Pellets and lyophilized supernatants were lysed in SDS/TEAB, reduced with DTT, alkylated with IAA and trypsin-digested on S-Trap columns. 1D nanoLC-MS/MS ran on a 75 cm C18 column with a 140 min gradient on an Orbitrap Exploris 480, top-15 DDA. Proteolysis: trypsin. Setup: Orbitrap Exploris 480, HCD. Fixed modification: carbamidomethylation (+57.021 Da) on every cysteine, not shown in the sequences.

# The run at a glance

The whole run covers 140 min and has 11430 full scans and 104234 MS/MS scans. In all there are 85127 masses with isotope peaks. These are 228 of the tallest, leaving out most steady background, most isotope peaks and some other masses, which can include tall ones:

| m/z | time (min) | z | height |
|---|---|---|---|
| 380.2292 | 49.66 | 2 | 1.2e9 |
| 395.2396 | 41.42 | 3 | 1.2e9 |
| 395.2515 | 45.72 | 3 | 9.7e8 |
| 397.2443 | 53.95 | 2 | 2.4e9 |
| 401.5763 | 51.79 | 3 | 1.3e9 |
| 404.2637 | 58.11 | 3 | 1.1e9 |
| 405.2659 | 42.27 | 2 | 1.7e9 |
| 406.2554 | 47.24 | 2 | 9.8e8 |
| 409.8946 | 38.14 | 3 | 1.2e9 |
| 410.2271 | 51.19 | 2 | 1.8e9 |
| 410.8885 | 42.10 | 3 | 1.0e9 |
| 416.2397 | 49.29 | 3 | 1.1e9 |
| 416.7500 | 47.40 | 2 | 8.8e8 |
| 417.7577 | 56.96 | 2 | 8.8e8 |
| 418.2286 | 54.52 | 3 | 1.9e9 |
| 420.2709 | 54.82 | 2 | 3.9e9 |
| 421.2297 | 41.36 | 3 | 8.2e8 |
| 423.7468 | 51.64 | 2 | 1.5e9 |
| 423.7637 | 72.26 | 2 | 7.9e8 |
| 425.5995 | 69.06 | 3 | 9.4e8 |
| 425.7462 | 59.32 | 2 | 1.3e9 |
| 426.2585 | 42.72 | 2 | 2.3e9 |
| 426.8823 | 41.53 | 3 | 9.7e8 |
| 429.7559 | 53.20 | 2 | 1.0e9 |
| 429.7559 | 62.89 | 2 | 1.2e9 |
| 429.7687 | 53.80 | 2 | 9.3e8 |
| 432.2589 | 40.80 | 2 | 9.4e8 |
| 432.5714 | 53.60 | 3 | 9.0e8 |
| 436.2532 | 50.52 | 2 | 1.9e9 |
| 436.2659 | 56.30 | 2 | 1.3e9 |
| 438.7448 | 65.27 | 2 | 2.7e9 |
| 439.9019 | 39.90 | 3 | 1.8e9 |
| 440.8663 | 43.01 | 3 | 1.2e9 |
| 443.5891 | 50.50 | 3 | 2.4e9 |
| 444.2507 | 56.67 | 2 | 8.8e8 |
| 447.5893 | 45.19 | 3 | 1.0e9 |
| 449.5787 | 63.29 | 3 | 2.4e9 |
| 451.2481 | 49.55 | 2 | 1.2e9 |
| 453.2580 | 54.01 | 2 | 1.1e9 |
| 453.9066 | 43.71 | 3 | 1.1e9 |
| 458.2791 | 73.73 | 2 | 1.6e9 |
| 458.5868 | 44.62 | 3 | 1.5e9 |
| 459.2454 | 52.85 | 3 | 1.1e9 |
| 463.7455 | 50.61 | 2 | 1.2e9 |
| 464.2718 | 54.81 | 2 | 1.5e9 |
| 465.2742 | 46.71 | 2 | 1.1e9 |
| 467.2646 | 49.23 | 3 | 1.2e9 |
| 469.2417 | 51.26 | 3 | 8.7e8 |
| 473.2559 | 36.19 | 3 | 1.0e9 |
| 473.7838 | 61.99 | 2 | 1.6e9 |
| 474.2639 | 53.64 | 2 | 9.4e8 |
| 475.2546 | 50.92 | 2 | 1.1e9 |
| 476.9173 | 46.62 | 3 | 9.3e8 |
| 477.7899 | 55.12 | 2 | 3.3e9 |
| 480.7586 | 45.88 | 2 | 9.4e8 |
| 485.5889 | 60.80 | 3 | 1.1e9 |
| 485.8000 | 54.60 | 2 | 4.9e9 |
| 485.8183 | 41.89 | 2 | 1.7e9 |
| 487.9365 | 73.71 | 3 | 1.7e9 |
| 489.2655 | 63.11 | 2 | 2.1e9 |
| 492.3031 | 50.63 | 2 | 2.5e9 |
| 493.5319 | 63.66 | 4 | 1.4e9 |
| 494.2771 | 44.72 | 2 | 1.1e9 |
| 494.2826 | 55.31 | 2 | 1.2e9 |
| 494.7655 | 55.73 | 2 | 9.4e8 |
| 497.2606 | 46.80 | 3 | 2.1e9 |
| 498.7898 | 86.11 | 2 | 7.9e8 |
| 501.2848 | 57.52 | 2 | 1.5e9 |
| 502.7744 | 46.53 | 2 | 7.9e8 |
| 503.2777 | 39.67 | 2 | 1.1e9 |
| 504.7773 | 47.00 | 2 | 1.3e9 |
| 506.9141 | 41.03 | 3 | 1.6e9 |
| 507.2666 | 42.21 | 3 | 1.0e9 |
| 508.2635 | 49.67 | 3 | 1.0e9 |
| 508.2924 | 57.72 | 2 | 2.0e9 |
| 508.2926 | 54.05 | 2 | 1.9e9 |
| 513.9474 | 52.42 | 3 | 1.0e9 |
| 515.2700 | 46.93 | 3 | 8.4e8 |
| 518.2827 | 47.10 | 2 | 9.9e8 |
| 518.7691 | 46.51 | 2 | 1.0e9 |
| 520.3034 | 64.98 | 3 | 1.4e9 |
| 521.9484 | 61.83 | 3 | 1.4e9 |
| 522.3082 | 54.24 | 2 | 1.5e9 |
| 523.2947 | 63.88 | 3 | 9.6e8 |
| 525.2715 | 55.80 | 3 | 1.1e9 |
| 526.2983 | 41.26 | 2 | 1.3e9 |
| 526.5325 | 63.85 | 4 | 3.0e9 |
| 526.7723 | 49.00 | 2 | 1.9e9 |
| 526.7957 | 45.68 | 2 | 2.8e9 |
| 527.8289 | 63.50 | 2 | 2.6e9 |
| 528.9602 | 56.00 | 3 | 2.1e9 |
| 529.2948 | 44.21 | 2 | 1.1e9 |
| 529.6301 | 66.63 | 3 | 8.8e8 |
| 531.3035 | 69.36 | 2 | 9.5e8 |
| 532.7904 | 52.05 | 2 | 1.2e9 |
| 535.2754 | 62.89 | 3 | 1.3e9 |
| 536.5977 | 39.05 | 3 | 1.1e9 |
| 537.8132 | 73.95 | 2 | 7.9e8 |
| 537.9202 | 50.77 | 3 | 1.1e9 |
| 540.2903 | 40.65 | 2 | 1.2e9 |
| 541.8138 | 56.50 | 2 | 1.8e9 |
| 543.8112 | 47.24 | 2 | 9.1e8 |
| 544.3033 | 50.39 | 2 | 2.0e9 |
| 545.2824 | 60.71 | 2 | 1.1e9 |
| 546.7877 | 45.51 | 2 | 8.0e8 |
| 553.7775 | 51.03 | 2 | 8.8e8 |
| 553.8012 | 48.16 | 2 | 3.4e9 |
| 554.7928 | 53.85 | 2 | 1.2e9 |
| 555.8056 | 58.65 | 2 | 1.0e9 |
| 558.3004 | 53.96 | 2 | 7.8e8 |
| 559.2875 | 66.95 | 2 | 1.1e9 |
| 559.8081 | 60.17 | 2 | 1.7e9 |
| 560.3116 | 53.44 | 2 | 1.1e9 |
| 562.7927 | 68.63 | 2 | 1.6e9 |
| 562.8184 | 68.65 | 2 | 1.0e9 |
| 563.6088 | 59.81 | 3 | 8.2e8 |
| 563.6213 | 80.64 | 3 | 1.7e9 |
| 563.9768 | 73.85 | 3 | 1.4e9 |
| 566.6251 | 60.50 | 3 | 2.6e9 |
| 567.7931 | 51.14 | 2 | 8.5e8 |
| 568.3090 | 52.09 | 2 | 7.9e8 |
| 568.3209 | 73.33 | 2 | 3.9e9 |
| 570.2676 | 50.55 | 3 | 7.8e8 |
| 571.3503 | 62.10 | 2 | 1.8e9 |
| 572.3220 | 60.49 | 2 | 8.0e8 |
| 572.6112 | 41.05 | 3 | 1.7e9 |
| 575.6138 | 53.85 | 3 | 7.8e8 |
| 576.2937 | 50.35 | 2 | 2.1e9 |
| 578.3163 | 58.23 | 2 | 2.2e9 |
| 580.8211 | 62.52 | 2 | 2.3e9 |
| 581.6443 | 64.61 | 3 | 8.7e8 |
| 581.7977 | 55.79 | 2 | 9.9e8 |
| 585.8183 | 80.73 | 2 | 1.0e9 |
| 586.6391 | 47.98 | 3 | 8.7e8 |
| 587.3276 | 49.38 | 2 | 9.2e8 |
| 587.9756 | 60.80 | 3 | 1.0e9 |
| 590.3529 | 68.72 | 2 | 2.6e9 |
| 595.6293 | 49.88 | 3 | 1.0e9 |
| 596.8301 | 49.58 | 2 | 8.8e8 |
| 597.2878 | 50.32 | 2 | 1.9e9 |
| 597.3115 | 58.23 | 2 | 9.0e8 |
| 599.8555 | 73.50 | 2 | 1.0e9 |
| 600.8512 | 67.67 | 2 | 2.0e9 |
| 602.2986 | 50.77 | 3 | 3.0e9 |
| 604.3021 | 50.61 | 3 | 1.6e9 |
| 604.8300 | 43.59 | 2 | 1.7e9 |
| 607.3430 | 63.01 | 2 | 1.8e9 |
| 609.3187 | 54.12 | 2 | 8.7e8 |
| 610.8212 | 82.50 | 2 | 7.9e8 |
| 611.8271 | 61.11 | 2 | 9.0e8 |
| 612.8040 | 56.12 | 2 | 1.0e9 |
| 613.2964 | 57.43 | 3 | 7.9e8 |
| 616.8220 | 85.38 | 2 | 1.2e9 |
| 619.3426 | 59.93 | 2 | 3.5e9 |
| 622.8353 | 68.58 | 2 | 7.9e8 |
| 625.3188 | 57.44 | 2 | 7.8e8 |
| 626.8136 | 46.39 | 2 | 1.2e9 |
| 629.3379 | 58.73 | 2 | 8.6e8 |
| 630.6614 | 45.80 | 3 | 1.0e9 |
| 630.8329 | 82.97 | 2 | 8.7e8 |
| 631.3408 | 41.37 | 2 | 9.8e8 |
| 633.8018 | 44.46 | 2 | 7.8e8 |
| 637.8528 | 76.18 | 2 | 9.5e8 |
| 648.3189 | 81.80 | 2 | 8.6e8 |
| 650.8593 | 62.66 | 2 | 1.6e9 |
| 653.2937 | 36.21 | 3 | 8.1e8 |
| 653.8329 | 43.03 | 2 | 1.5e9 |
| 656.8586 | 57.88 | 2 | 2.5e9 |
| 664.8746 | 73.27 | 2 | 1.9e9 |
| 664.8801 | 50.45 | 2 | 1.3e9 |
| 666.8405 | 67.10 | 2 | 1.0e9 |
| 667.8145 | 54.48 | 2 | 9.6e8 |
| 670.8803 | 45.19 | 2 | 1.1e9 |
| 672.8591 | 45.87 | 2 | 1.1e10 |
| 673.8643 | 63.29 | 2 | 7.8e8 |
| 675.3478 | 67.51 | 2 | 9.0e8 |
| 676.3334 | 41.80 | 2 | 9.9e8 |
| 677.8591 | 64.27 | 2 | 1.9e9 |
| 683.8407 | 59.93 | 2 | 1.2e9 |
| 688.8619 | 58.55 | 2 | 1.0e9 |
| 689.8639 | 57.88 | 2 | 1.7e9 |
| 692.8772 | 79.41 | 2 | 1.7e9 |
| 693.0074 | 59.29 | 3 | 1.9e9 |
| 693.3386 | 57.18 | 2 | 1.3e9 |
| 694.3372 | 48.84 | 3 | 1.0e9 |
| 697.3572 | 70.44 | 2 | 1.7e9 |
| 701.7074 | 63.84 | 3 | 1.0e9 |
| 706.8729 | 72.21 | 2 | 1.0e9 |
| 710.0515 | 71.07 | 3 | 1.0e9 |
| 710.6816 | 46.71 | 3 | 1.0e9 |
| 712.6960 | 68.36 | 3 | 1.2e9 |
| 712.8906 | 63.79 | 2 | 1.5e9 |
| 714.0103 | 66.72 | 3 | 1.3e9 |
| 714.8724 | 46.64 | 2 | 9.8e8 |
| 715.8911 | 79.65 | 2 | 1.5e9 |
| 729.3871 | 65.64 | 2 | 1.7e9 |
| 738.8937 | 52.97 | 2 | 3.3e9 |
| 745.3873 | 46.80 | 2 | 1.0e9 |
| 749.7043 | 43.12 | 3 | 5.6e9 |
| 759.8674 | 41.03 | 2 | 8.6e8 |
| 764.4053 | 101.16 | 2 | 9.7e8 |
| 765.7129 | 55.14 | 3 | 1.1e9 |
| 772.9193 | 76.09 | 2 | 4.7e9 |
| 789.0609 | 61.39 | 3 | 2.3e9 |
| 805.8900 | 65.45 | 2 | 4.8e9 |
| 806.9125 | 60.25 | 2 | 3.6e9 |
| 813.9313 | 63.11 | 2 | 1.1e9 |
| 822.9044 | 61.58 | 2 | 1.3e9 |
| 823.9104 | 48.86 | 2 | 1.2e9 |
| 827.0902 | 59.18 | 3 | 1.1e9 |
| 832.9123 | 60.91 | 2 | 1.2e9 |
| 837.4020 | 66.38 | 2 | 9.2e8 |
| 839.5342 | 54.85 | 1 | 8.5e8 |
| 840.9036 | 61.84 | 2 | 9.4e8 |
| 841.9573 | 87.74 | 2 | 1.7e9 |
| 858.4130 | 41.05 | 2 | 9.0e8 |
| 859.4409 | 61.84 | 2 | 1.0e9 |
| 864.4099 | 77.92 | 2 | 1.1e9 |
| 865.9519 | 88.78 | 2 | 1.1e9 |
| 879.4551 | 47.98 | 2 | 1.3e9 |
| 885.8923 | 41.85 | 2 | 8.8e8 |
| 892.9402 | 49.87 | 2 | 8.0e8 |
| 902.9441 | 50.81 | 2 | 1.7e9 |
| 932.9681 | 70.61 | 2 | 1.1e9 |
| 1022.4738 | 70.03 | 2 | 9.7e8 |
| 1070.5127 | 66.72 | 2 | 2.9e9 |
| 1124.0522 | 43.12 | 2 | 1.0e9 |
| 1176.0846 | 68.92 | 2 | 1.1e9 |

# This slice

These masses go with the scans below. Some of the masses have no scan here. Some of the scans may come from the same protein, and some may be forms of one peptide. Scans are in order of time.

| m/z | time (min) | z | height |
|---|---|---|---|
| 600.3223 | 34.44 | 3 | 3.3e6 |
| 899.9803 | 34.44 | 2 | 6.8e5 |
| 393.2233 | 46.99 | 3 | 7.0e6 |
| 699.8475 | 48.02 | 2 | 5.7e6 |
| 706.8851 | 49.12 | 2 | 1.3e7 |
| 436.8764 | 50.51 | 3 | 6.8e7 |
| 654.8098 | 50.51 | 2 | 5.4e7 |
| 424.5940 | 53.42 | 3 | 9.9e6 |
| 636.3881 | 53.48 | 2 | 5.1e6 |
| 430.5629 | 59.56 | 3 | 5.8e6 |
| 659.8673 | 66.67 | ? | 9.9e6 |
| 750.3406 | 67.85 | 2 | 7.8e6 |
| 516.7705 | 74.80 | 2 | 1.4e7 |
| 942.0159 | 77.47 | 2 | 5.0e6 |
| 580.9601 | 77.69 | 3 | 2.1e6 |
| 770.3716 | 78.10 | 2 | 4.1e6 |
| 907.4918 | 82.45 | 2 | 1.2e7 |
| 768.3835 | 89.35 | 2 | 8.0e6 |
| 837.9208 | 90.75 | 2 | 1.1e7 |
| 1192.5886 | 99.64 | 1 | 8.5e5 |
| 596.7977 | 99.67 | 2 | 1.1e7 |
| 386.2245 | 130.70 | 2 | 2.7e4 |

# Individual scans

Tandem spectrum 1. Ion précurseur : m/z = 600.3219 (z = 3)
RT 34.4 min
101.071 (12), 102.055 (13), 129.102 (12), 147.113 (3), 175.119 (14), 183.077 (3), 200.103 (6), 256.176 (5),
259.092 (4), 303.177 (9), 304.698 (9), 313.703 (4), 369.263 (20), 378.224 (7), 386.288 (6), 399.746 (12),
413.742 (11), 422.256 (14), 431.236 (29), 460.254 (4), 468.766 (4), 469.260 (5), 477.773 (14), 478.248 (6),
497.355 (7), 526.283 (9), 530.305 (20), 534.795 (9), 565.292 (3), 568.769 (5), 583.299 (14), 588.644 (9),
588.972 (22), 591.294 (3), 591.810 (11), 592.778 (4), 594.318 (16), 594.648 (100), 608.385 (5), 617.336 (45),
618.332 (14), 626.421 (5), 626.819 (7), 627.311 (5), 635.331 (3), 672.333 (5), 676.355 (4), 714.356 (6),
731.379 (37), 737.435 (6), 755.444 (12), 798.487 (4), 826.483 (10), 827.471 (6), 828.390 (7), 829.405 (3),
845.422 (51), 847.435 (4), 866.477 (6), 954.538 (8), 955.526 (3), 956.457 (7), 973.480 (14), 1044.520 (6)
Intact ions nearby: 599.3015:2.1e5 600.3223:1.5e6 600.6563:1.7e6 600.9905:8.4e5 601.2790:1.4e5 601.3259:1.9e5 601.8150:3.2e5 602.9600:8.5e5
Labelled peaks: 175.119 -> y1+ +R | 303.177 -> y2+ +Q | 431.236 -> y3+ +Q | 530.305 -> y4+ +V | 617.336 -> y5+ +S | 731.379 -> y6+ +N | 845.422 -> y7+ +N | 973.480 -> y8+ +Q | 1044.520 -> y9+ +A | 256.176 -> b2+ +RV | 369.263 -> b3+ +L | 497.355 -> b4+ +K | 313.703 -> b5++ +E | 755.444 -> b6+ +E | 378.224 -> b6++ | 826.483 -> b7+ +A | 413.742 -> b7++ | 954.538 -> b8+ +Q | 477.773 -> b8++ | 534.795 -> b9++ +N | 591.810 -> b10++ +N | 635.331 -> b11++ +S | 714.356 -> y6-NH3+ | 828.390 -> y7-NH3+ | 956.457 -> y8-NH3+ | 608.385 -> b5-H2O+ | 304.698 -> b5-H2O++ | 737.435 -> b6-H2O+ | 468.766 -> b8-H2O++ | 469.260 -> b8-NH3++ | 526.283 -> b9-NH3++ | 583.299 -> b10-NH3++ | 626.819 -> b11-NH3++ | 676.355 -> b12-NH3++ | 798.487 -> a7+ | 594.318 -> precursor-H2O+++ | 594.648 -> precursor-NH3+++ | 200.103 -> int(AQ) | 259.092 -> int(EE) | 101.071 -> Imm-Q | 102.055 -> Imm-E
Leading candidate: RVLKEEAQNNSVQQR (0.99)
Source protein: Porin (BILFYP9_01205, A0A6N2SUX1, Bacteroides intestinalis)

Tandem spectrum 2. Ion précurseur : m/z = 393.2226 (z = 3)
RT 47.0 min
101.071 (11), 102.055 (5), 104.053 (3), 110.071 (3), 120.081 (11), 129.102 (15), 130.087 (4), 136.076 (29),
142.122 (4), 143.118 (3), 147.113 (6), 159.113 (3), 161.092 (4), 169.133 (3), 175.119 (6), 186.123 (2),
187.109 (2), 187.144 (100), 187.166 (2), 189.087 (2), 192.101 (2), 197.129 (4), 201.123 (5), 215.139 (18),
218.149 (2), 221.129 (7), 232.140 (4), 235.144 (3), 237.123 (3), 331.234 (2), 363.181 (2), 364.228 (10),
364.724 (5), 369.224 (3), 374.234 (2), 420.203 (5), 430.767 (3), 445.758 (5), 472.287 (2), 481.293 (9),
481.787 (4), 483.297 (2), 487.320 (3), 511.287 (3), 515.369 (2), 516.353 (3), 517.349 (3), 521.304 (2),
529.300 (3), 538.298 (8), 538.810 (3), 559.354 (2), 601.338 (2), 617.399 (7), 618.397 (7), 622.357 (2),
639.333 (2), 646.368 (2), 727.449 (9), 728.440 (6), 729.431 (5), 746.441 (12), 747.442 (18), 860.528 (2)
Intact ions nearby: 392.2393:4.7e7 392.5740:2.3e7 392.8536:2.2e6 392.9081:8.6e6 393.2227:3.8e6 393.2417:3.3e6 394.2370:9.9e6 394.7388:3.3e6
Labelled peaks: 175.119 -> y1+ +R | 515.369 -> y4+ +KLV | 727.449 -> y6+ +PD | 364.228 -> y6++ | 445.758 -> y7++ +Y | 538.810 -> y9++ +SV | 189.087 -> b2+ +TS | 161.092 -> a2+ | 136.076 -> Imm-Y
Leading candidate: TSVYPDKLVR (0.99)
Source protein: Glycogen debranching enzyme C-terminal domain-containing protein (DWX27_10545, A0A415NAG0, Bacteroides intestinalis)
Likely also present: TITLETGKLAK [z=3] - 147.113 -> y1+ | 215.139 -> b2+ | 218.149 -> y2+ | 331.234 -> y3+ | 516.353 -> y5+ | 617.399 -> y6+ | 746.441 -> y7+

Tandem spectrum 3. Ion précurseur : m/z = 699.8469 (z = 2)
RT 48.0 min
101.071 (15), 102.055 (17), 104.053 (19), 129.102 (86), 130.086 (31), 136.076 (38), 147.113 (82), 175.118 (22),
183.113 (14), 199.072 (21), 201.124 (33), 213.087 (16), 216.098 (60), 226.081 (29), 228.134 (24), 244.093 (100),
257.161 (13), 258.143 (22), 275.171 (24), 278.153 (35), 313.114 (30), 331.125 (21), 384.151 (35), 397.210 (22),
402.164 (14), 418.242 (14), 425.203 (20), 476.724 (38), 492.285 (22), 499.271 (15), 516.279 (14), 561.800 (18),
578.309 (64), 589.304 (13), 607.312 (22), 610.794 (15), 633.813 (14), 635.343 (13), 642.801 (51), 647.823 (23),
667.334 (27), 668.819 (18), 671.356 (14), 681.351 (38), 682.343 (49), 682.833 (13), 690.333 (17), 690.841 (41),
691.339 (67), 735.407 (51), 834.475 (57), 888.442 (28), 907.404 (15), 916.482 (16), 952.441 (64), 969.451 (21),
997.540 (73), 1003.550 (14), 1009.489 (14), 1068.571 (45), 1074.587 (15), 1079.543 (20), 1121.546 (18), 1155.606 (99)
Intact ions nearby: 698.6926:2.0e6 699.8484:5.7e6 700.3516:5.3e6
Labelled peaks: 147.113 -> y1+ +K | 278.153 -> y2+ +M | 492.285 -> y4+ +TL | 607.312 -> y5+ +D | 735.407 -> y6+ +K | 834.475 -> y7+ +V | 997.540 -> y8+ +Y | 499.271 -> y8++ | 1068.571 -> y9+ +A | 1155.606 -> y10+ +S | 578.309 -> y10++ | 244.093 -> b2+ +NE | 331.125 -> b3+ +S | 402.164 -> b4+ +A | 1121.546 -> b10+ | 129.102 -> y1-H2O+ | 130.086 -> y1-NH3+ | 589.304 -> y5-H2O+ | 226.081 -> b2-H2O+ | 313.114 -> b3-H2O+ | 384.151 -> b4-H2O+ | 216.098 -> a2+ | 690.841 -> precursor-H2O++ | 691.339 -> precursor-NH3++ | 102.055 -> Imm-E | 104.053 -> Imm-M | 136.076 -> Imm-Y
Leading candidate: NESAYVKDTLMK (0.90)
Source protein: Putative deoxyribonuclease YjjV (yjjV_1, A0A6N2R7S4, Bacteroides intestinalis)

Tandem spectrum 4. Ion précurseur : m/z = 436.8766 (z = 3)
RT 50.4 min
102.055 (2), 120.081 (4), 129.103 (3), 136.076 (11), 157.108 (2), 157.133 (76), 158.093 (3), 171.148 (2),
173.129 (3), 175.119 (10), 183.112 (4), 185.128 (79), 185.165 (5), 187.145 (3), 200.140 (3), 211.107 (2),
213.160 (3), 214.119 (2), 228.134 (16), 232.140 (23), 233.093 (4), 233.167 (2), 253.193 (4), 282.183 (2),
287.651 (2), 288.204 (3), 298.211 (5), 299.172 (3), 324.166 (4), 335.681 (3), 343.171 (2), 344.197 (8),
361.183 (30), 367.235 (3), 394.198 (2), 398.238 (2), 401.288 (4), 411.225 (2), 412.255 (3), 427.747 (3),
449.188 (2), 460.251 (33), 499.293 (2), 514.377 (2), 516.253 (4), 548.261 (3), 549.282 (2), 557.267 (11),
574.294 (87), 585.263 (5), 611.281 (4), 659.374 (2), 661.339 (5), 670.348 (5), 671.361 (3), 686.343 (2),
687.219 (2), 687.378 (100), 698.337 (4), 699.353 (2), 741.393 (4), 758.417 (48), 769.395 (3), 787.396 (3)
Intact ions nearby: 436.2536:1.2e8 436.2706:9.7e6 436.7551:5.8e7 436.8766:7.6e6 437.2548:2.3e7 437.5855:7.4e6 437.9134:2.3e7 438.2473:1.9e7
Labelled peaks: 175.119 -> y1+ +R | 549.282 -> y4+ +TIC | 686.343 -> y5+ +H | 787.396 -> y6+ +T | 394.198 -> y6++ | 516.253 -> y8++ +PF | 157.108 -> y1-H2O+ | 158.093 -> y1-NH3+ | 120.081 -> Imm-F | 136.076 -> Imm-Y
Leading candidate: YNPFTHTICR (0.90)
Source protein: PhoH family protein (DWX27_07780, A0A3E4I5E6, Bacteroides intestinalis)
Likely also present: LALNVEGR [z=2] - 185.128 -> b2+ | 232.140 -> y2+ | 298.211 -> b3+ | 361.183 -> y3+ | 412.255 -> b4+ | 460.251 -> y4+ | 574.294 -> y5+ | 687.378 -> y6+ | 758.417 -> y7+

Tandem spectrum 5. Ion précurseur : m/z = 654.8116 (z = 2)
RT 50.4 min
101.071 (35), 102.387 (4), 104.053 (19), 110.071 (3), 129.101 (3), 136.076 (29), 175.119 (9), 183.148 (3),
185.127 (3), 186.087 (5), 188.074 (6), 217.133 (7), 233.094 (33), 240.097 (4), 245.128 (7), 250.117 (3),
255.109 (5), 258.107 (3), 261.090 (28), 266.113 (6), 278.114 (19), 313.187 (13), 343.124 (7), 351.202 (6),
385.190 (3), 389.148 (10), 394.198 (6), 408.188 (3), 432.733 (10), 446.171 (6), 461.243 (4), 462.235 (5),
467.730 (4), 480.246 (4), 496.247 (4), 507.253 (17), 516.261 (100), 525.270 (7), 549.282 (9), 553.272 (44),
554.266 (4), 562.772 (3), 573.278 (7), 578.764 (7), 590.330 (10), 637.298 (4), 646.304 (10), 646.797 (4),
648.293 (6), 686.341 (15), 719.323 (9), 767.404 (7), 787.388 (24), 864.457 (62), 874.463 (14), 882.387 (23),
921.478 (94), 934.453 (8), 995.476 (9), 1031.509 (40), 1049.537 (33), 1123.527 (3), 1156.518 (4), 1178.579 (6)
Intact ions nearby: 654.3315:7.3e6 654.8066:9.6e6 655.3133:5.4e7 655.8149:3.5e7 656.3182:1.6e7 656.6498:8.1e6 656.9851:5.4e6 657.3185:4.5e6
The same neutral mass as scan 4, in a different charge state and at about the same time. Shared peaks include that scan's y1+, y4+, y5+, y6+, y6++ and y8++.
Labelled peaks: 175.119 -> y1+ +R | 549.282 -> y4+ +TIC | 686.341 -> y5+ +H | 787.388 -> y6+ +T | 394.198 -> y6++ | 934.453 -> y7+ +F | 467.730 -> y7++ | 1031.509 -> y8+ +P | 516.261 -> y8++ | 573.278 -> y9++ +N | 278.114 -> b2+ +YN | 385.190 -> y6-H2O++ | 507.253 -> y8-H2O++ | 261.090 -> b2-NH3+ | 250.117 -> a2+ | 646.304 -> precursor-NH3++ | 110.071 -> Imm-H | 136.076 -> Imm-Y
Leading candidate: YNPFTHTICR (0.99)
Source protein: PhoH family protein (DWX27_07780, A0A3E4I5E6, Bacteroides intestinalis)
Likely also present: MEQGPLTGSYAR [z=2] - 389.148 -> b3+ | 446.171 -> b4+ | 553.272 -> y5+ | 767.404 -> y7+ | 864.457 -> y8+ | 921.478 -> y9+ | 1049.537 -> y10+ | 1178.579 -> y11+

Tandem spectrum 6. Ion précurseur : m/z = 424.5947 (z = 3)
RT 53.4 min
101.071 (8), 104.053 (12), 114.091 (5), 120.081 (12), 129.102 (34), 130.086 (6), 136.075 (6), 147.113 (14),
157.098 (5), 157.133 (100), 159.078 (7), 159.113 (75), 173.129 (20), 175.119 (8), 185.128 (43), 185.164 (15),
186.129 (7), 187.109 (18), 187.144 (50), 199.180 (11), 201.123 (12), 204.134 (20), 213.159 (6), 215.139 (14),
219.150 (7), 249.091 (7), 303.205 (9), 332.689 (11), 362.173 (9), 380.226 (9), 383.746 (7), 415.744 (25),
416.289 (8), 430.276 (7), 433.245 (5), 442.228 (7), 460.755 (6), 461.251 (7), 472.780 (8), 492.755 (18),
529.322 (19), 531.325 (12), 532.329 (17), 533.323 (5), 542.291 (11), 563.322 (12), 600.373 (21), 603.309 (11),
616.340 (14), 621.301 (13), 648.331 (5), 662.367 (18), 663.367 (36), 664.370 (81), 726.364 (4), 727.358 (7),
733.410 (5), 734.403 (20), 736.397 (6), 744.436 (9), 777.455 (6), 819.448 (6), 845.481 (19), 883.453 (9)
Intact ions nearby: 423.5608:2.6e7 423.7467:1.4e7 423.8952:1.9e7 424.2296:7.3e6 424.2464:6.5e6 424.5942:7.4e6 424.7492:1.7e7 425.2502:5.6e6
Labelled peaks: 175.119 -> y1+ +R | 616.340 -> y5+ | 744.436 -> y6+ +K | 845.481 -> y7+ +T | 472.780 -> y8++ +V | 529.322 -> y9++ +L | 215.139 -> b2+ +TI | 187.144 -> a2+
Leading candidate: TILVTKDVNLR (0.90)
Source protein: PhoH family protein (DWX27_07780, A0A3E4I5E6, Bacteroides intestinalis)
Likely also present: ALTM(ox)LVGK [z=2] - 147.113 -> y1+ | 185.128 -> b2+ | 204.134 -> y2+ | 303.205 -> y3+ | 416.289 -> y4+ | 563.322 -> y5+ | 664.370 -> y6+ | 777.455 -> y7+

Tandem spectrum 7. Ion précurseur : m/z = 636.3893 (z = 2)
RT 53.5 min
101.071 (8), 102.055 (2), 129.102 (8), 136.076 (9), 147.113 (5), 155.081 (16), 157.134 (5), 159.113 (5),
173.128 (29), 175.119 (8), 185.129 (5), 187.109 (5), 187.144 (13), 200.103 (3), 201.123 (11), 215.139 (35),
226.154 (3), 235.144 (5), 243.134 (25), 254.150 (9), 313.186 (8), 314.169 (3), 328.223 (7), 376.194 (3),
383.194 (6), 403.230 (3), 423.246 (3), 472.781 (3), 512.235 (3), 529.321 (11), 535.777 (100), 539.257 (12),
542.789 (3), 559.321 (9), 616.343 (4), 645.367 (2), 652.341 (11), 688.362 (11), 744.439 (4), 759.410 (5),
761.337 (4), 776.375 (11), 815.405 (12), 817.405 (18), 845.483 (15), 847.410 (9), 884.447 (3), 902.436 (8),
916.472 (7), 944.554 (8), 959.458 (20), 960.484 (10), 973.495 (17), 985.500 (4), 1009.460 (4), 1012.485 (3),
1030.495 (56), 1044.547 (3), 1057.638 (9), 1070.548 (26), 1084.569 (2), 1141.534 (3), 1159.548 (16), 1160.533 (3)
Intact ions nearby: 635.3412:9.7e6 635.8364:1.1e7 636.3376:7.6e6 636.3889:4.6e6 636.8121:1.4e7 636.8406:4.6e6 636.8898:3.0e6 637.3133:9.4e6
The same neutral mass as scan 6, at another charge and at about the same time. Shared peaks include that scan's b2+, y1+, y5+, y6+, y7+, y8++ and y9++.
Labelled peaks: 175.119 -> y1+ +R | 616.343 -> y5+ | 744.439 -> y6+ +K | 845.483 -> y7+ +T | 423.246 -> y7++ | 944.554 -> y8+ +V | 472.781 -> y8++ | 1057.638 -> y9+ +L | 529.321 -> y9++ | 215.139 -> b2+ +TI | 328.223 -> b3+ +L | 187.144 -> a2+
Leading candidate: TILVTKDVNLR (0.99)
Source protein: PhoH family protein (DWX27_07780, A0A3E4I5E6, Bacteroides intestinalis)
Likely also present: IEAGSYIYNSR [z=2] - 243.134 -> b2+ | 314.169 -> b3+ | 376.194 -> y3+ | 539.257 -> y4+ | 652.341 -> y5+ | 815.405 -> y6+ | 902.436 -> y7+ | 959.458 -> y8+ | 1030.495 -> y9+

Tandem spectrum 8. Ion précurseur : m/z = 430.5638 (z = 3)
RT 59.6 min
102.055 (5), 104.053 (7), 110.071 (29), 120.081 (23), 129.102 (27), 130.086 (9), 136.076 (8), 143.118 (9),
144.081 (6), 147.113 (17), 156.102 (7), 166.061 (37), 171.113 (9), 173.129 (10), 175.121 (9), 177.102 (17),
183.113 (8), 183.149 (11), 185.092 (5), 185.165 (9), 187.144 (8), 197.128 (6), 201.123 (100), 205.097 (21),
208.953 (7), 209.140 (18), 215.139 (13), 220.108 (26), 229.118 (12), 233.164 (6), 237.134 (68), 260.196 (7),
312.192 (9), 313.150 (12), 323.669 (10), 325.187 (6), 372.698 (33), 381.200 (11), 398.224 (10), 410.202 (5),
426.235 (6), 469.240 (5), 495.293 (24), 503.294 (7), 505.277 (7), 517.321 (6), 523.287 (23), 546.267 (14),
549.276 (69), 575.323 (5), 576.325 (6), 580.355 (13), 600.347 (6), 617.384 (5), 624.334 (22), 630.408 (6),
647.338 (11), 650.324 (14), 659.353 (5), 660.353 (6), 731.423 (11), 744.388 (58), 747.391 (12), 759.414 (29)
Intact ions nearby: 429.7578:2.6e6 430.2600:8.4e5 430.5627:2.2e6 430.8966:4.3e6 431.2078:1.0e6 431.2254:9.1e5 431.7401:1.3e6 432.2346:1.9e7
Labelled peaks: 147.113 -> y1+ +K | 647.338 -> y6+ | 744.388 -> y7+ +P | 372.698 -> y7++ | 229.118 -> b2+ +DI | 129.102 -> y1-H2O+ | 130.086 -> y1-NH3+ | 201.123 -> a2+ | 469.240 -> int(PGDAK) | 102.055 -> Imm-E | 120.081 -> Imm-F
Leading candidate: DIGFLPGDAKEK (0.90)
Source protein: PhoH family protein (DWX27_07780, A0A3E4I5E6, Bacteroides intestinalis)

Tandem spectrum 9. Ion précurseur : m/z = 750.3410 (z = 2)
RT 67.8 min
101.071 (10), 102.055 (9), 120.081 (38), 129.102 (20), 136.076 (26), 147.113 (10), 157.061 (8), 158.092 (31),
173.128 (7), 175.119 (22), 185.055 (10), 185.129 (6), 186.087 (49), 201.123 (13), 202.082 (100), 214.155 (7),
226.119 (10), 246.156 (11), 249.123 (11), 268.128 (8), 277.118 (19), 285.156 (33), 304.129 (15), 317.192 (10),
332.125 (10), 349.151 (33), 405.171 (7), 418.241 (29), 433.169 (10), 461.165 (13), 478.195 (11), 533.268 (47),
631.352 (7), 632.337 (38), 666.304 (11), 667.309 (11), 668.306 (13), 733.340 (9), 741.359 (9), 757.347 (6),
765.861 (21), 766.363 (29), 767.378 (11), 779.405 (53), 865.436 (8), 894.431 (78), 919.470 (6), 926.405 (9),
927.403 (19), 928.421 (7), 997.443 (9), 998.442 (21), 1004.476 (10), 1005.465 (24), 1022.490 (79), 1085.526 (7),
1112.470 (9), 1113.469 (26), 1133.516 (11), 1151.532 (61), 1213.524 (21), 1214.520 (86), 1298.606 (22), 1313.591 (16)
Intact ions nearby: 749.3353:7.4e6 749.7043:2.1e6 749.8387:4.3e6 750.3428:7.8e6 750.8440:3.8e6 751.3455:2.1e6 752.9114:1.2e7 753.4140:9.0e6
Labelled peaks: 175.119 -> y1+ +R | 246.156 -> y2+ +A | 317.192 -> y3+ +A | 418.241 -> y4+ +T | 533.268 -> y5+ +D | 632.337 -> y6+ +V | 779.405 -> y7+ +F | 894.431 -> y8+ +D | 1022.490 -> y9+ +Q | 1151.532 -> y10+ +E | 1298.606 -> y11+ +F | 202.082 -> b2+ +SN | 349.151 -> b3+ +F | 478.195 -> b4+ +E | 158.092 -> y1-NH3+ | 1004.476 -> y9-H2O+ | 1005.465 -> y9-NH3+ | 1133.516 -> y10-H2O+ | 185.055 -> b2-NH3+ | 332.125 -> b3-NH3+ | 461.165 -> b4-NH3+ | 249.123 -> int(FE-CO) | 277.118 -> int(FE) | 101.071 -> Imm-Q | 102.055 -> Imm-E | 120.081 -> Imm-F
Leading candidate: SNFEQDFVDTAAR (0.99)
Source protein: Glycogen debranching enzyme C-terminal domain-containing protein (DWX27_10545, A0A415NAG0, Bacteroides intestinalis)

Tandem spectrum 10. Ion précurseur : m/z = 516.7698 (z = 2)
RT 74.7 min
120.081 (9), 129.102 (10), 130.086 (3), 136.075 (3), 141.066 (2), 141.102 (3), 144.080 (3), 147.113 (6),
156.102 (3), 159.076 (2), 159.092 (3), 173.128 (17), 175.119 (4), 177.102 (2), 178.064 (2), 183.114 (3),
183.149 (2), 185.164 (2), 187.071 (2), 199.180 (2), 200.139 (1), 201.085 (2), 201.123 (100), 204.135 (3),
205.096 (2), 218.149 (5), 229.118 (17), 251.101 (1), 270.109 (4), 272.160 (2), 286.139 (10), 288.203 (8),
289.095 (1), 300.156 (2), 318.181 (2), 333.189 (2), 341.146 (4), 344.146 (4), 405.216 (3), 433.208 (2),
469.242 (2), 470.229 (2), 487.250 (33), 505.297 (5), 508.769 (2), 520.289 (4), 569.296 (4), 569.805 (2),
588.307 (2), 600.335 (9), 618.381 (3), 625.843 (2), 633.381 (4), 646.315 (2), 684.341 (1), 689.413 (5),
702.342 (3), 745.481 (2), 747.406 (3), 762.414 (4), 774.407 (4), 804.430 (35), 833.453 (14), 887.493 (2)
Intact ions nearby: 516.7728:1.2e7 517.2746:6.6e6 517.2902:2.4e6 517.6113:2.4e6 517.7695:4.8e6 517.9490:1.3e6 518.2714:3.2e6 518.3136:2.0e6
Relative to scan 8, the neutral mass is about 257.14 Da lighter. Recurring here: that scan's b2+ and y1+. Shifted by that mass: that scan's y7+ to 487.250 (y5+ here).
Labelled peaks: 147.113 -> y1+ +K | 218.149 -> y2+ +A | 487.250 -> y5+ +PGD | 600.335 -> y6+ +L | 747.406 -> y7+ +F | 804.430 -> y8+ +G | 229.118 -> b2+ +DI | 286.139 -> b3+ +G | 433.208 -> b4+ +F | 129.102 -> y1-H2O+ | 130.086 -> y1-NH3+ | 200.139 -> y2-H2O+ | 469.242 -> y5-H2O+ | 470.229 -> y5-NH3+ | 201.123 -> a2+ | 405.216 -> a4+ | 177.102 -> int(GF-CO) | 205.096 -> int(GF) | 270.109 -> int(PGD) | 318.181 -> int(IGF) | 341.146 -> int(PGDA) | 120.081 -> Imm-F
Leading candidate: DIGFLPGDAK (0.99)
Source protein: PhoH family protein (DWX27_07780, A0A3E4I5E6, Bacteroides intestinalis)
Likely also present: ADIISYIKENDIR [z=3] - 175.119 -> y1+ | 187.071 -> b2+ | 288.203 -> y2+ | 300.156 -> b3+ | 646.315 -> y5+ | 774.407 -> y6+ | 887.493 -> y7+

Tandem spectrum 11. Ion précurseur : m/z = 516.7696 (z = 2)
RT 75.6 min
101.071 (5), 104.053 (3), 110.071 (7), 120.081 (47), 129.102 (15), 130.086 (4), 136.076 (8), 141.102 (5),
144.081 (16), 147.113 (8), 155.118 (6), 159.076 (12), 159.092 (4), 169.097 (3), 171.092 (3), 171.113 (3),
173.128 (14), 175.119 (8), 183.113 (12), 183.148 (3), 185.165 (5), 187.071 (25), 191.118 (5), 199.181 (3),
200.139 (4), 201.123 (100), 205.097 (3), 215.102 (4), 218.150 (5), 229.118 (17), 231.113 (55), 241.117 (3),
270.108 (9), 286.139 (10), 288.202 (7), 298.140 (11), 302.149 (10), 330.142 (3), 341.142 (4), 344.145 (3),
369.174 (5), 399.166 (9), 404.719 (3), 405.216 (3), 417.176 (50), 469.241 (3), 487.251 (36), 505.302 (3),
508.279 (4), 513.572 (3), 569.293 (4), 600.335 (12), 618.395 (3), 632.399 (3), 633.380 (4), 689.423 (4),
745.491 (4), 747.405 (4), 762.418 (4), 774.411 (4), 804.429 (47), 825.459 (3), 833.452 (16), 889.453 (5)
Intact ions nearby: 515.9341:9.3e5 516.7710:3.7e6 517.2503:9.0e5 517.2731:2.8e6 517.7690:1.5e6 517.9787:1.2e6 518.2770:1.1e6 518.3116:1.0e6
Same precursor as scan 10. The peaks in common include that scan's b2+, b3+, y1+, y2+, y5+, y6+, y7+ and y8+.
Labelled peaks: 147.113 -> y1+ +K | 218.150 -> y2+ +A | 487.251 -> y5+ +PGD | 600.335 -> y6+ +L | 747.405 -> y7+ +F | 804.429 -> y8+ +G | 229.118 -> b2+ +DI | 286.139 -> b3+ +G | 129.102 -> y1-H2O+ | 130.086 -> y1-NH3+ | 200.139 -> y2-H2O+ | 469.241 -> y5-H2O+ | 201.123 -> a2+ | 159.076 -> int(DA-CO) | 171.113 -> int(IG) | 187.071 -> int(DA) | 205.097 -> int(GF) | 270.108 -> int(PGD) | 341.142 -> int(PGDA) | 120.081 -> Imm-F
Leading candidate: DIGFLPGDAK (0.99)
Source protein: PhoH family protein (DWX27_07780, A0A3E4I5E6, Bacteroides intestinalis)

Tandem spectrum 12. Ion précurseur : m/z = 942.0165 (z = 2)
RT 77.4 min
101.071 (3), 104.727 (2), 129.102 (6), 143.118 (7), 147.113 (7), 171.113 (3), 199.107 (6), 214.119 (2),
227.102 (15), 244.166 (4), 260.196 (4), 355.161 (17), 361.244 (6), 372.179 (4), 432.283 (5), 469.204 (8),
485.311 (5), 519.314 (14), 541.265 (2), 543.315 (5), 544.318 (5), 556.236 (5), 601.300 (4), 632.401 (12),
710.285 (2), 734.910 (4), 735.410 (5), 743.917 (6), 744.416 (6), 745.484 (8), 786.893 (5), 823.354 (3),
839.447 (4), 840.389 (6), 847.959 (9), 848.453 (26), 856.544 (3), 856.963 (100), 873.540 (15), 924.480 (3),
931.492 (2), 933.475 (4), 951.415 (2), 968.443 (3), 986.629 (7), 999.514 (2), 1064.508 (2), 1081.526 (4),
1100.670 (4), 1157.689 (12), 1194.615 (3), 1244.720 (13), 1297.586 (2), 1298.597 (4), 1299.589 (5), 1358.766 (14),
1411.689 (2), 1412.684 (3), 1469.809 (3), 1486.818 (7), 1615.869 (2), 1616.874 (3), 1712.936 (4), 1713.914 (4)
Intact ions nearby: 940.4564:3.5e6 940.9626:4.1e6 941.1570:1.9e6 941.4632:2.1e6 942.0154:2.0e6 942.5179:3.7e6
Labelled peaks: 147.113 -> y1+ +K | 260.196 -> y2+ +L | 361.244 -> y3+ +T | 432.283 -> y4+ +A | 519.314 -> y5+ +S | 632.401 -> y6+ +L | 745.484 -> y7+ +I | 873.540 -> y8+ +Q | 986.629 -> y9+ +I | 1100.670 -> y10+ +N | 1157.689 -> y11+ +G | 1244.720 -> y12+ +S | 1358.766 -> y13+ +N | 1486.818 -> y14+ +Q | 743.917 -> y14++ | 1615.869 -> y15+ +E | 1712.936 -> y16+ +P | 856.963 -> y16++ | 171.113 -> b2+ +AV | 129.102 -> y1-H2O+ | 1469.809 -> y14-NH3+ | 734.910 -> y14-H2O++ | 735.410 -> y14-NH3++ | 847.959 -> y16-H2O++ | 848.453 -> y16-NH3++ | 143.118 -> a2+ | 199.107 -> int(PE-CO) | 227.102 -> int(PE) | 355.161 -> int(PEQ) | 469.204 -> int(PEQN) | 556.236 -> int(PEQNS) | 101.071 -> Imm-Q | 744.416 -> y14++ isotope | 1616.874 -> y15+ isotope
Leading candidate: AVPEQNSGNIQILSATLK (0.99)
Source protein: Porin (BILFYP9_01205, A0A6N2SUX1, Bacteroides intestinalis)

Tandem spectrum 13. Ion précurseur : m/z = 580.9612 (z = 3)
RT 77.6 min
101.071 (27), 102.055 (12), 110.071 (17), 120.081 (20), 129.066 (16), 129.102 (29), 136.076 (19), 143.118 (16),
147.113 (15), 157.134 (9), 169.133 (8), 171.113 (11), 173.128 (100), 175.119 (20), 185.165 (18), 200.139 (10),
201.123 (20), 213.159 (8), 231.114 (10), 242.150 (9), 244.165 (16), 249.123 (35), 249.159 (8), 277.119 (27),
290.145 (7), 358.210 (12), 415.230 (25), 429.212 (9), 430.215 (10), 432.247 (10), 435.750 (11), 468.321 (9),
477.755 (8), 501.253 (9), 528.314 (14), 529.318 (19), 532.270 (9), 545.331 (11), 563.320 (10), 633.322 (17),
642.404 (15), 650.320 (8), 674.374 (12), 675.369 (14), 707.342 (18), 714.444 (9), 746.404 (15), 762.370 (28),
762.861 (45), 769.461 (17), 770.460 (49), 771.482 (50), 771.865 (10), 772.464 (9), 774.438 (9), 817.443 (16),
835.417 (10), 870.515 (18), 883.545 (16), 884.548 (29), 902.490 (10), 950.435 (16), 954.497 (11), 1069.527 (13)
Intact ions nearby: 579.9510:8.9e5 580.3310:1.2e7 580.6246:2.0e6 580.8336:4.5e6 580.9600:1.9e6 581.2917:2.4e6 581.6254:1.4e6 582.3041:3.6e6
Labelled peaks: 147.113 -> y1+ +K | 242.150 -> b2+ +QL | 633.322 -> b5+ +LDY | 835.417 -> b7+ +TT | 129.102 -> y1-H2O+ | 101.071 -> a1+ | 102.055 -> Imm-E | 136.076 -> Imm-Y
Leading candidate: QLLDYTTEVSAMELK (0.45)
Source protein: ABC transporter permease (B5E52_02330, A0A1Y4VU87, Bacteroides xylanisolvens), if the peptide is right
Likely also present: SIQNMVDHALTIEDR [z=3] - 175.119 -> y1+ | 201.123 -> b2+ | 290.145 -> y2+ | 532.270 -> y4+ | 746.404 -> y6+ | 817.443 -> y7+ | 954.497 -> y8+ | 1069.527 -> y9+

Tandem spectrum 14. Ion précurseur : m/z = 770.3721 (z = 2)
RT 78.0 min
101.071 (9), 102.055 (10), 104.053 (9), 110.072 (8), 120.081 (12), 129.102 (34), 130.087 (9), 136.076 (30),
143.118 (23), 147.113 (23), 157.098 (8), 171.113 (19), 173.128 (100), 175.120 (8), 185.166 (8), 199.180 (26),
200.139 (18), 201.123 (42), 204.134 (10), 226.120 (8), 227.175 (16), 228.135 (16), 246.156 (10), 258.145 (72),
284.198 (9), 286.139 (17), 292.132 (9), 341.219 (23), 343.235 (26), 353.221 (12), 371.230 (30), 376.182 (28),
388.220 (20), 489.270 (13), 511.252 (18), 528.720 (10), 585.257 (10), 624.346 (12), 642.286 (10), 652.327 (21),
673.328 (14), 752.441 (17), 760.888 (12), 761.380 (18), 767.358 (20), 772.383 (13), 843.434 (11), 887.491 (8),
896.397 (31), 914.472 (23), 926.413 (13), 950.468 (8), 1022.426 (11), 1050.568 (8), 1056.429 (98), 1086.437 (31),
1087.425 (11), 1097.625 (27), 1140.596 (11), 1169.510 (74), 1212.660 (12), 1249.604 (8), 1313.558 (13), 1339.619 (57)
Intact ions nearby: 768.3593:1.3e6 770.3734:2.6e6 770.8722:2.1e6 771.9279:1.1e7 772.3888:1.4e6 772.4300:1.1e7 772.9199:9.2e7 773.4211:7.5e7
Labelled peaks: 147.113 -> y1+ +K | 376.182 -> y3+ +ND | 489.270 -> y4+ +I | 652.327 -> y5+ +Y | 767.358 -> y6+ +D | 896.397 -> y7+ +E | 1056.429 -> y8+ +C | 528.720 -> y8++ | 1169.510 -> y9+ +L | 585.257 -> y9++ | 1339.619 -> y11+ +GL | 201.123 -> b2+ +SI | 258.145 -> b3+ +G | 371.230 -> b4+ +L | 129.102 -> y1-H2O+ | 130.087 -> y1-NH3+ | 353.221 -> b4-H2O+ | 173.128 -> a2+ | 343.235 -> a4+ | 143.118 -> int(IG-CO) | 171.113 -> int(IG) | 199.180 -> int(LL-CO) | 200.139 -> int(IN-CO) | 227.175 -> int(LL) | 228.135 -> int(IN) | 284.198 -> int(IGL) | 102.055 -> Imm-E | 136.076 -> Imm-Y
Leading candidate: SIGLLCEDYINDK (0.99)
Source protein: PhoH family protein (DWX27_07780, A0A3E4I5E6, Bacteroides intestinalis)

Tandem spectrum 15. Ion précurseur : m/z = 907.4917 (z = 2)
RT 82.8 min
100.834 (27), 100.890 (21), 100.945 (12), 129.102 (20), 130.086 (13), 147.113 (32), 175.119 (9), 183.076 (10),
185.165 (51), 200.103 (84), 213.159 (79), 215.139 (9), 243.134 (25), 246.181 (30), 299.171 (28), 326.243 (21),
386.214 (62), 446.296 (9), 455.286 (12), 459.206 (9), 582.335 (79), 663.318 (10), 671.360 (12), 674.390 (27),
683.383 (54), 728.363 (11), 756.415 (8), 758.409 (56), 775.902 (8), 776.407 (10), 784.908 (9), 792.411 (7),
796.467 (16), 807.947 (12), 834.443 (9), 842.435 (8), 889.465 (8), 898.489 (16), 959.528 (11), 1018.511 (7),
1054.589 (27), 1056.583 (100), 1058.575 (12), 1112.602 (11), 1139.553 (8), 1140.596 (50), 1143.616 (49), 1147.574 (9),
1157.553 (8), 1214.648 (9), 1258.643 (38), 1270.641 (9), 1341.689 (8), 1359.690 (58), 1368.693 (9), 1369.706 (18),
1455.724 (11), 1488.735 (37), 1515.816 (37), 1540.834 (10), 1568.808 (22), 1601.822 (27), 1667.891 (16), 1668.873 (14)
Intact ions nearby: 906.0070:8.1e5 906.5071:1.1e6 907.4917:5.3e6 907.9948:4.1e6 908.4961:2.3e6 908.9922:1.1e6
Labelled peaks: 175.119 -> y1+ +R | 386.214 -> y3+ +PN | 582.335 -> y5+ +PV | 683.383 -> y6+ +T | 796.467 -> y7+ +L | 959.528 -> y8+ +Y | 1056.583 -> y9+ +P | 1143.616 -> y10+ +S | 1258.643 -> y11+ +D | 1359.690 -> y12+ +T | 1488.735 -> y13+ +E | 1601.822 -> y14+ +L | 213.159 -> b2+ +IV | 326.243 -> b3+ +L | 455.286 -> b4+ +E | 671.360 -> b6+ +TD | 1018.511 -> b9+ +SPY | 1341.689 -> y12-H2O+ | 792.411 -> y14-H2O++ | 842.435 -> y15-NH3++ | 185.165 -> a2+ | 898.489 -> precursor-H2O++ | 215.139 -> int(LT) | 243.134 -> int(LE) | 459.206 -> int(LETD)
Leading candidate: IVLETDSPYLTPVPNR (0.99)
Source protein: Putative deoxyribonuclease YjjV (yjjV_1, A0A6N2R7S4, Bacteroides intestinalis)
Likely also present: AQVPGFRPGMVPMSLVK [z=2] - 147.113 -> y1+ | 200.103 -> b2+ | 246.181 -> y2+ | 299.171 -> b3+ | 446.296 -> y4+ | 674.390 -> y6+ | 756.415 -> b7+ | 1058.575 -> y10+ | 1140.596 -> b11+ | 1368.693 -> b13+ | 1455.724 -> b14+ | 1515.816 -> y14+ | 1568.808 -> b15+

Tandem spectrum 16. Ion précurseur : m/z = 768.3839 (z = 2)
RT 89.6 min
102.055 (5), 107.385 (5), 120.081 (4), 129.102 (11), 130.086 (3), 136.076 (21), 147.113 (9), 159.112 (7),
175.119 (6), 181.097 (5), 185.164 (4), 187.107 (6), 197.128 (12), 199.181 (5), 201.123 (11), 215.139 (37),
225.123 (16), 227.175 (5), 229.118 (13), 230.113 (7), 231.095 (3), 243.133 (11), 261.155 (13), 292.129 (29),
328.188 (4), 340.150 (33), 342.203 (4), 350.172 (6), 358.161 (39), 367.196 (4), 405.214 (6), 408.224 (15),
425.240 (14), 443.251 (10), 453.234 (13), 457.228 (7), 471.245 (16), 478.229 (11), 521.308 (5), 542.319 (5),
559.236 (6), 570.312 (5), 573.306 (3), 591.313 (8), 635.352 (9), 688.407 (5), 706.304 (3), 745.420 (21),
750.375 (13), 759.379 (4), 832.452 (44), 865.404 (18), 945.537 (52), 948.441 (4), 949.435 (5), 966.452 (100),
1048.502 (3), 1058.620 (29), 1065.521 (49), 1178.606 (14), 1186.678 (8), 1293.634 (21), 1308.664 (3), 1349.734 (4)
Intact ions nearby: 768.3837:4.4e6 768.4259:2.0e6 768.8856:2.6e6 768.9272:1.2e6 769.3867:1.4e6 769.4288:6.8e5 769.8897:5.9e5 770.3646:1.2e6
Labelled peaks: 147.113 -> y1+ +K | 261.155 -> y2+ +N | 408.224 -> y3+ +F | 521.308 -> y4+ +L | 635.352 -> y5+ +N | 750.375 -> y6+ +D | 865.404 -> y7+ +D | 966.452 -> y8+ +T | 1065.521 -> y9+ +V | 1178.606 -> y10+ +L | 1293.634 -> y11+ +D | 243.133 -> b2+ +EL | 358.161 -> b3+ +D | 471.245 -> b4+ +L | 570.312 -> b5+ +V | 129.102 -> y1-H2O+ | 130.086 -> y1-NH3+ | 948.441 -> y8-H2O+ | 949.435 -> y8-NH3+ | 1048.502 -> y9-NH3+ | 225.123 -> b2-H2O+ | 340.150 -> b3-H2O+ | 453.234 -> b4-H2O+ | 102.055 -> a1+ | 215.139 -> a2+ | 443.251 -> a4+ | 542.319 -> a5+ | 759.379 -> precursor-H2O++ | 201.123 -> int(VT) | 229.118 -> int(LD) | 328.188 -> int(DLV) | 342.203 -> int(LDL) | 120.081 -> Imm-F
Leading candidate: ELDLVTDDNLFNK (0.99)
Source protein: PhoH family protein (DWX27_07780, A0A3E4I5E6, Bacteroides intestinalis)
Likely also present: SVYQIISGGTELIR [z=2] - 175.119 -> y1+ | 187.107 -> b2+ | 350.172 -> b3+ | 478.229 -> b4+ | 591.313 -> b5+ | 745.420 -> y7+ | 832.452 -> y8+ | 945.537 -> y9+ | 1058.620 -> y10+ | 1186.678 -> y11+ | 1349.734 -> y12+

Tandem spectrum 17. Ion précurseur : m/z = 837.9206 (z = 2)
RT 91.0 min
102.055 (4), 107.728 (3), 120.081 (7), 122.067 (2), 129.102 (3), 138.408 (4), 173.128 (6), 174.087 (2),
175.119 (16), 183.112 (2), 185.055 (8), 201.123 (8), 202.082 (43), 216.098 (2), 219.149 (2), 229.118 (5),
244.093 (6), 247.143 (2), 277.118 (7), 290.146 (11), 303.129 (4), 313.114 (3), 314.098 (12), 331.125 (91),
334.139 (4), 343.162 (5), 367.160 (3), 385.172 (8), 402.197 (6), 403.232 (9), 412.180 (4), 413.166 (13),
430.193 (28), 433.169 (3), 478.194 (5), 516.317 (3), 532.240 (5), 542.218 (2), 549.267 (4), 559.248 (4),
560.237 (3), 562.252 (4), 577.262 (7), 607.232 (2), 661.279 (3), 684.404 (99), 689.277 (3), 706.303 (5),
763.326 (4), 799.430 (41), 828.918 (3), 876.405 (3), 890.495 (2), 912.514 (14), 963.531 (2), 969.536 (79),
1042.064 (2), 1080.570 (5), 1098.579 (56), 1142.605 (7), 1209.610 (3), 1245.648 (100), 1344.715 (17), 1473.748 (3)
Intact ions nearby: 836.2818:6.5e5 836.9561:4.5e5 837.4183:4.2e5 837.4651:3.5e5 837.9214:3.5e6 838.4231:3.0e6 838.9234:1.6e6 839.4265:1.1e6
Labelled peaks: 175.119 -> y1+ +R | 290.146 -> y2+ +D | 403.232 -> y3+ +I | 516.317 -> y4+ +L | 684.404 -> y6+ +PA | 799.430 -> y7+ +D | 912.514 -> y8+ +I | 969.536 -> y9+ +G | 1098.579 -> y10+ +E | 1245.648 -> y11+ +F | 1344.715 -> y12+ +V | 1473.748 -> y13+ +E | 202.082 -> b2+ +SN | 331.125 -> b3+ +E | 430.193 -> b4+ +V | 577.262 -> b5+ +F | 706.303 -> b6+ +E | 763.326 -> b7+ +G | 876.405 -> b8+ +I | 1080.570 -> y10-H2O+ | 185.055 -> b2-NH3+ | 313.114 -> b3-H2O+ | 314.098 -> b3-NH3+ | 412.180 -> b4-H2O+ | 413.166 -> b4-NH3+ | 559.248 -> b5-H2O+ | 560.237 -> b5-NH3+ | 689.277 -> b6-NH3+ | 174.087 -> a2+ | 303.129 -> a3+ | 402.197 -> a4+ | 549.267 -> a5+ | 828.918 -> precursor-H2O++ | 201.123 -> int(EV-CO) | 216.098 -> int(NE-CO) | 219.149 -> int(VF-CO) | 229.118 -> int(EV) | 244.093 -> int(NE) | 247.143 -> int(VF) | 277.118 -> int(FE) | 334.139 -> int(FEG) | 343.162 -> int(NEV) | 102.055 -> Imm-E | 120.081 -> Imm-F
Leading candidate: SNEVFEGIDPALIDR (0.99)
Source protein: PhoH family protein (DWX27_07780, A0A3E4I5E6, Bacteroides intestinalis)

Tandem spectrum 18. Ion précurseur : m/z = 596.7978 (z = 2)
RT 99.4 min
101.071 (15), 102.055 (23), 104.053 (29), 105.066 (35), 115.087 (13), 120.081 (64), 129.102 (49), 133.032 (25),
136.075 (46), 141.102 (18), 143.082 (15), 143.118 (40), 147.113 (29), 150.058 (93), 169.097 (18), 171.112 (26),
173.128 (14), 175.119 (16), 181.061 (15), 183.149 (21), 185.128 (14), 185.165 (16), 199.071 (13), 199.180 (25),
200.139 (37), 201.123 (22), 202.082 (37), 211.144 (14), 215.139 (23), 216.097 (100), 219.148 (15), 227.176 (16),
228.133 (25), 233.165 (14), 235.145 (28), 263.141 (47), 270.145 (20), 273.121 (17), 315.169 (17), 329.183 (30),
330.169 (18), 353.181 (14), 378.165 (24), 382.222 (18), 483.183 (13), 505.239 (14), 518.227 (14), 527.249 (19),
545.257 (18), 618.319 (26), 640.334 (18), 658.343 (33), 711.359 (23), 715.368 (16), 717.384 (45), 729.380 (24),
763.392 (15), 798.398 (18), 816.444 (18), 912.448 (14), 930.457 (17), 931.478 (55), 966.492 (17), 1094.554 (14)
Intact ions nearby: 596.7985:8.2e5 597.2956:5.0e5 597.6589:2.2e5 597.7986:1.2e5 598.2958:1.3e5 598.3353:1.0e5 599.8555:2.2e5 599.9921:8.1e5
Labelled peaks: 150.058 -> y1+ +M | 263.141 -> y2+ +L | 216.097 -> b2+ +SQ | 329.183 -> b3+ +L | 545.257 -> b5+ +SE | 658.343 -> b6+ +L | 729.380 -> b7+ +A | 930.457 -> b9+ +SN | 518.227 -> y5-NH3+ | 199.071 -> b2-NH3+ | 527.249 -> b5-H2O+ | 640.334 -> b6-H2O+ | 711.359 -> b7-H2O+ | 798.398 -> b8-H2O+ | 912.448 -> b9-H2O+ | 273.121 -> int(ASN) | 315.169 -> int(SNL) | 330.169 -> int(LSE) | 101.071 -> Imm-Q | 102.055 -> Imm-E | 104.053 -> Imm-M
Leading candidate: SQLSELASNLM (0.99)
Source protein: PhoH family protein (DWX27_07780, A0A3E4I5E6, Bacteroides intestinalis)
Likely also present: VYDVVISDGAR [z=2] - 175.119 -> y1+ | 378.165 -> b3+ | 505.239 -> y5+ | 618.319 -> y6+ | 1094.554 -> y10+

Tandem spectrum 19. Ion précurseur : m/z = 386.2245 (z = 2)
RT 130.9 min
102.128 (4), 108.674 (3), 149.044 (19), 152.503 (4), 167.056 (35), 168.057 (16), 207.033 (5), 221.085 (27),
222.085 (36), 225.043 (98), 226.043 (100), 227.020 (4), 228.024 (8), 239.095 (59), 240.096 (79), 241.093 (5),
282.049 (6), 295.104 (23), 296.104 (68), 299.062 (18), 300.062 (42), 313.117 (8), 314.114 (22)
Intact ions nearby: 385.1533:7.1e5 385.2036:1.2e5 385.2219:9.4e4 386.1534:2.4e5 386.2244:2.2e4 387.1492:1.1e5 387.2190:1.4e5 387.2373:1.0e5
Labelled peaks: 314.114 -> b3+ +(pyro)-QAM | 296.104 -> b3-H2O+
Leading candidate: (pyro)-QAMVVLK (0.60)
Source protein: ABC transporter permease (B5E52_02330, A0A1Y4VU87, Bacteroides xylanisolvens), if the peptide is right

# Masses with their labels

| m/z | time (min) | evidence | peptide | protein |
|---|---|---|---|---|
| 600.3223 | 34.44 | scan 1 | RVLKEEAQNNSVQQR | Porin (A0A6N2SUX1) |
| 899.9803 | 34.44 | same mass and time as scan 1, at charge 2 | RVLKEEAQNNSVQQR | Porin (A0A6N2SUX1) |
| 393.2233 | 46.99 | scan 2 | TSVYPDKLVR | Glycogen debranching enzyme C-terminal domain-containing protein (A0A415NAG0) |
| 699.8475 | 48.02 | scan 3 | NESAYVKDTLMK | Putative deoxyribonuclease YjjV (A0A6N2R7S4) |
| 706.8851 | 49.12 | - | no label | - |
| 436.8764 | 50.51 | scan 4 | YNPFTHTICR | PhoH family protein (A0A3E4I5E6) |
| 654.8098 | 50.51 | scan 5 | YNPFTHTICR | PhoH family protein (A0A3E4I5E6) |
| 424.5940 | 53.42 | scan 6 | TILVTKDVNLR | PhoH family protein (A0A3E4I5E6) |
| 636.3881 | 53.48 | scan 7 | TILVTKDVNLR | PhoH family protein (A0A3E4I5E6) |
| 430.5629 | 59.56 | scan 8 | DIGFLPGDAKEK | PhoH family protein (A0A3E4I5E6) |
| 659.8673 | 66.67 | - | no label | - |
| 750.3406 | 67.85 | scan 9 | SNFEQDFVDTAAR | Glycogen debranching enzyme C-terminal domain-containing protein (A0A415NAG0) |
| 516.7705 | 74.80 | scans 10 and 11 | DIGFLPGDAK | PhoH family protein (A0A3E4I5E6) |
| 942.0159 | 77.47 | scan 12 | AVPEQNSGNIQILSATLK | Porin (A0A6N2SUX1) |
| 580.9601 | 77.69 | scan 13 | QLLDYTTEVSAMELK (only a guess) | ABC transporter permease (A0A1Y4VU87), if the peptide is right |
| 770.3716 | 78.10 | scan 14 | SIGLLCEDYINDK | PhoH family protein (A0A3E4I5E6) |
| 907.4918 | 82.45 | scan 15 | IVLETDSPYLTPVPNR | Putative deoxyribonuclease YjjV (A0A6N2R7S4) |
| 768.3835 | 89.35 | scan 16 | ELDLVTDDNLFNK | PhoH family protein (A0A3E4I5E6) |
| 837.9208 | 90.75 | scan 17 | SNEVFEGIDPALIDR | PhoH family protein (A0A3E4I5E6) |
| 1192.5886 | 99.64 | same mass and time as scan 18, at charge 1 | SQLSELASNLM | PhoH family protein (A0A3E4I5E6) |
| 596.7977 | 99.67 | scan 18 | SQLSELASNLM | PhoH family protein (A0A3E4I5E6) |
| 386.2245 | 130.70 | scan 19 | (pyro)-QAMVVLK (uncertain) | ABC transporter permease (A0A1Y4VU87), if the peptide is right |

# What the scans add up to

- Scans 1 and 12: 2 peptides of Porin (BILFYP9_01205, A0A6N2SUX1, Bacteroides intestinalis). These scans cover residues 284-298 and 574-591 of its 733 residues.
- Scans 2 and 9: 2 peptides of Glycogen debranching enzyme C-terminal domain-containing protein (DWX27_10545, A0A415NAG0, Bacteroides intestinalis). These scans cover residues 109-118 and 459-471 of its 785 residues.
- Scans 3 and 15: 2 peptides of Putative deoxyribonuclease YjjV (yjjV_1, A0A6N2R7S4, Bacteroides intestinalis). These scans cover residues 201-216 and 220-231 of its 259 residues.
- Scans 4, 5, 6, 7, 8, 10, 11, 14, 16, 17 and 18: 8 peptides of PhoH family protein (DWX27_07780, A0A3E4I5E6, Bacteroides intestinalis). These scans cover residues 59-71, 123-133, 138-150, 160-174, 212-221, 293-304 and 431-441 of its 441 residues.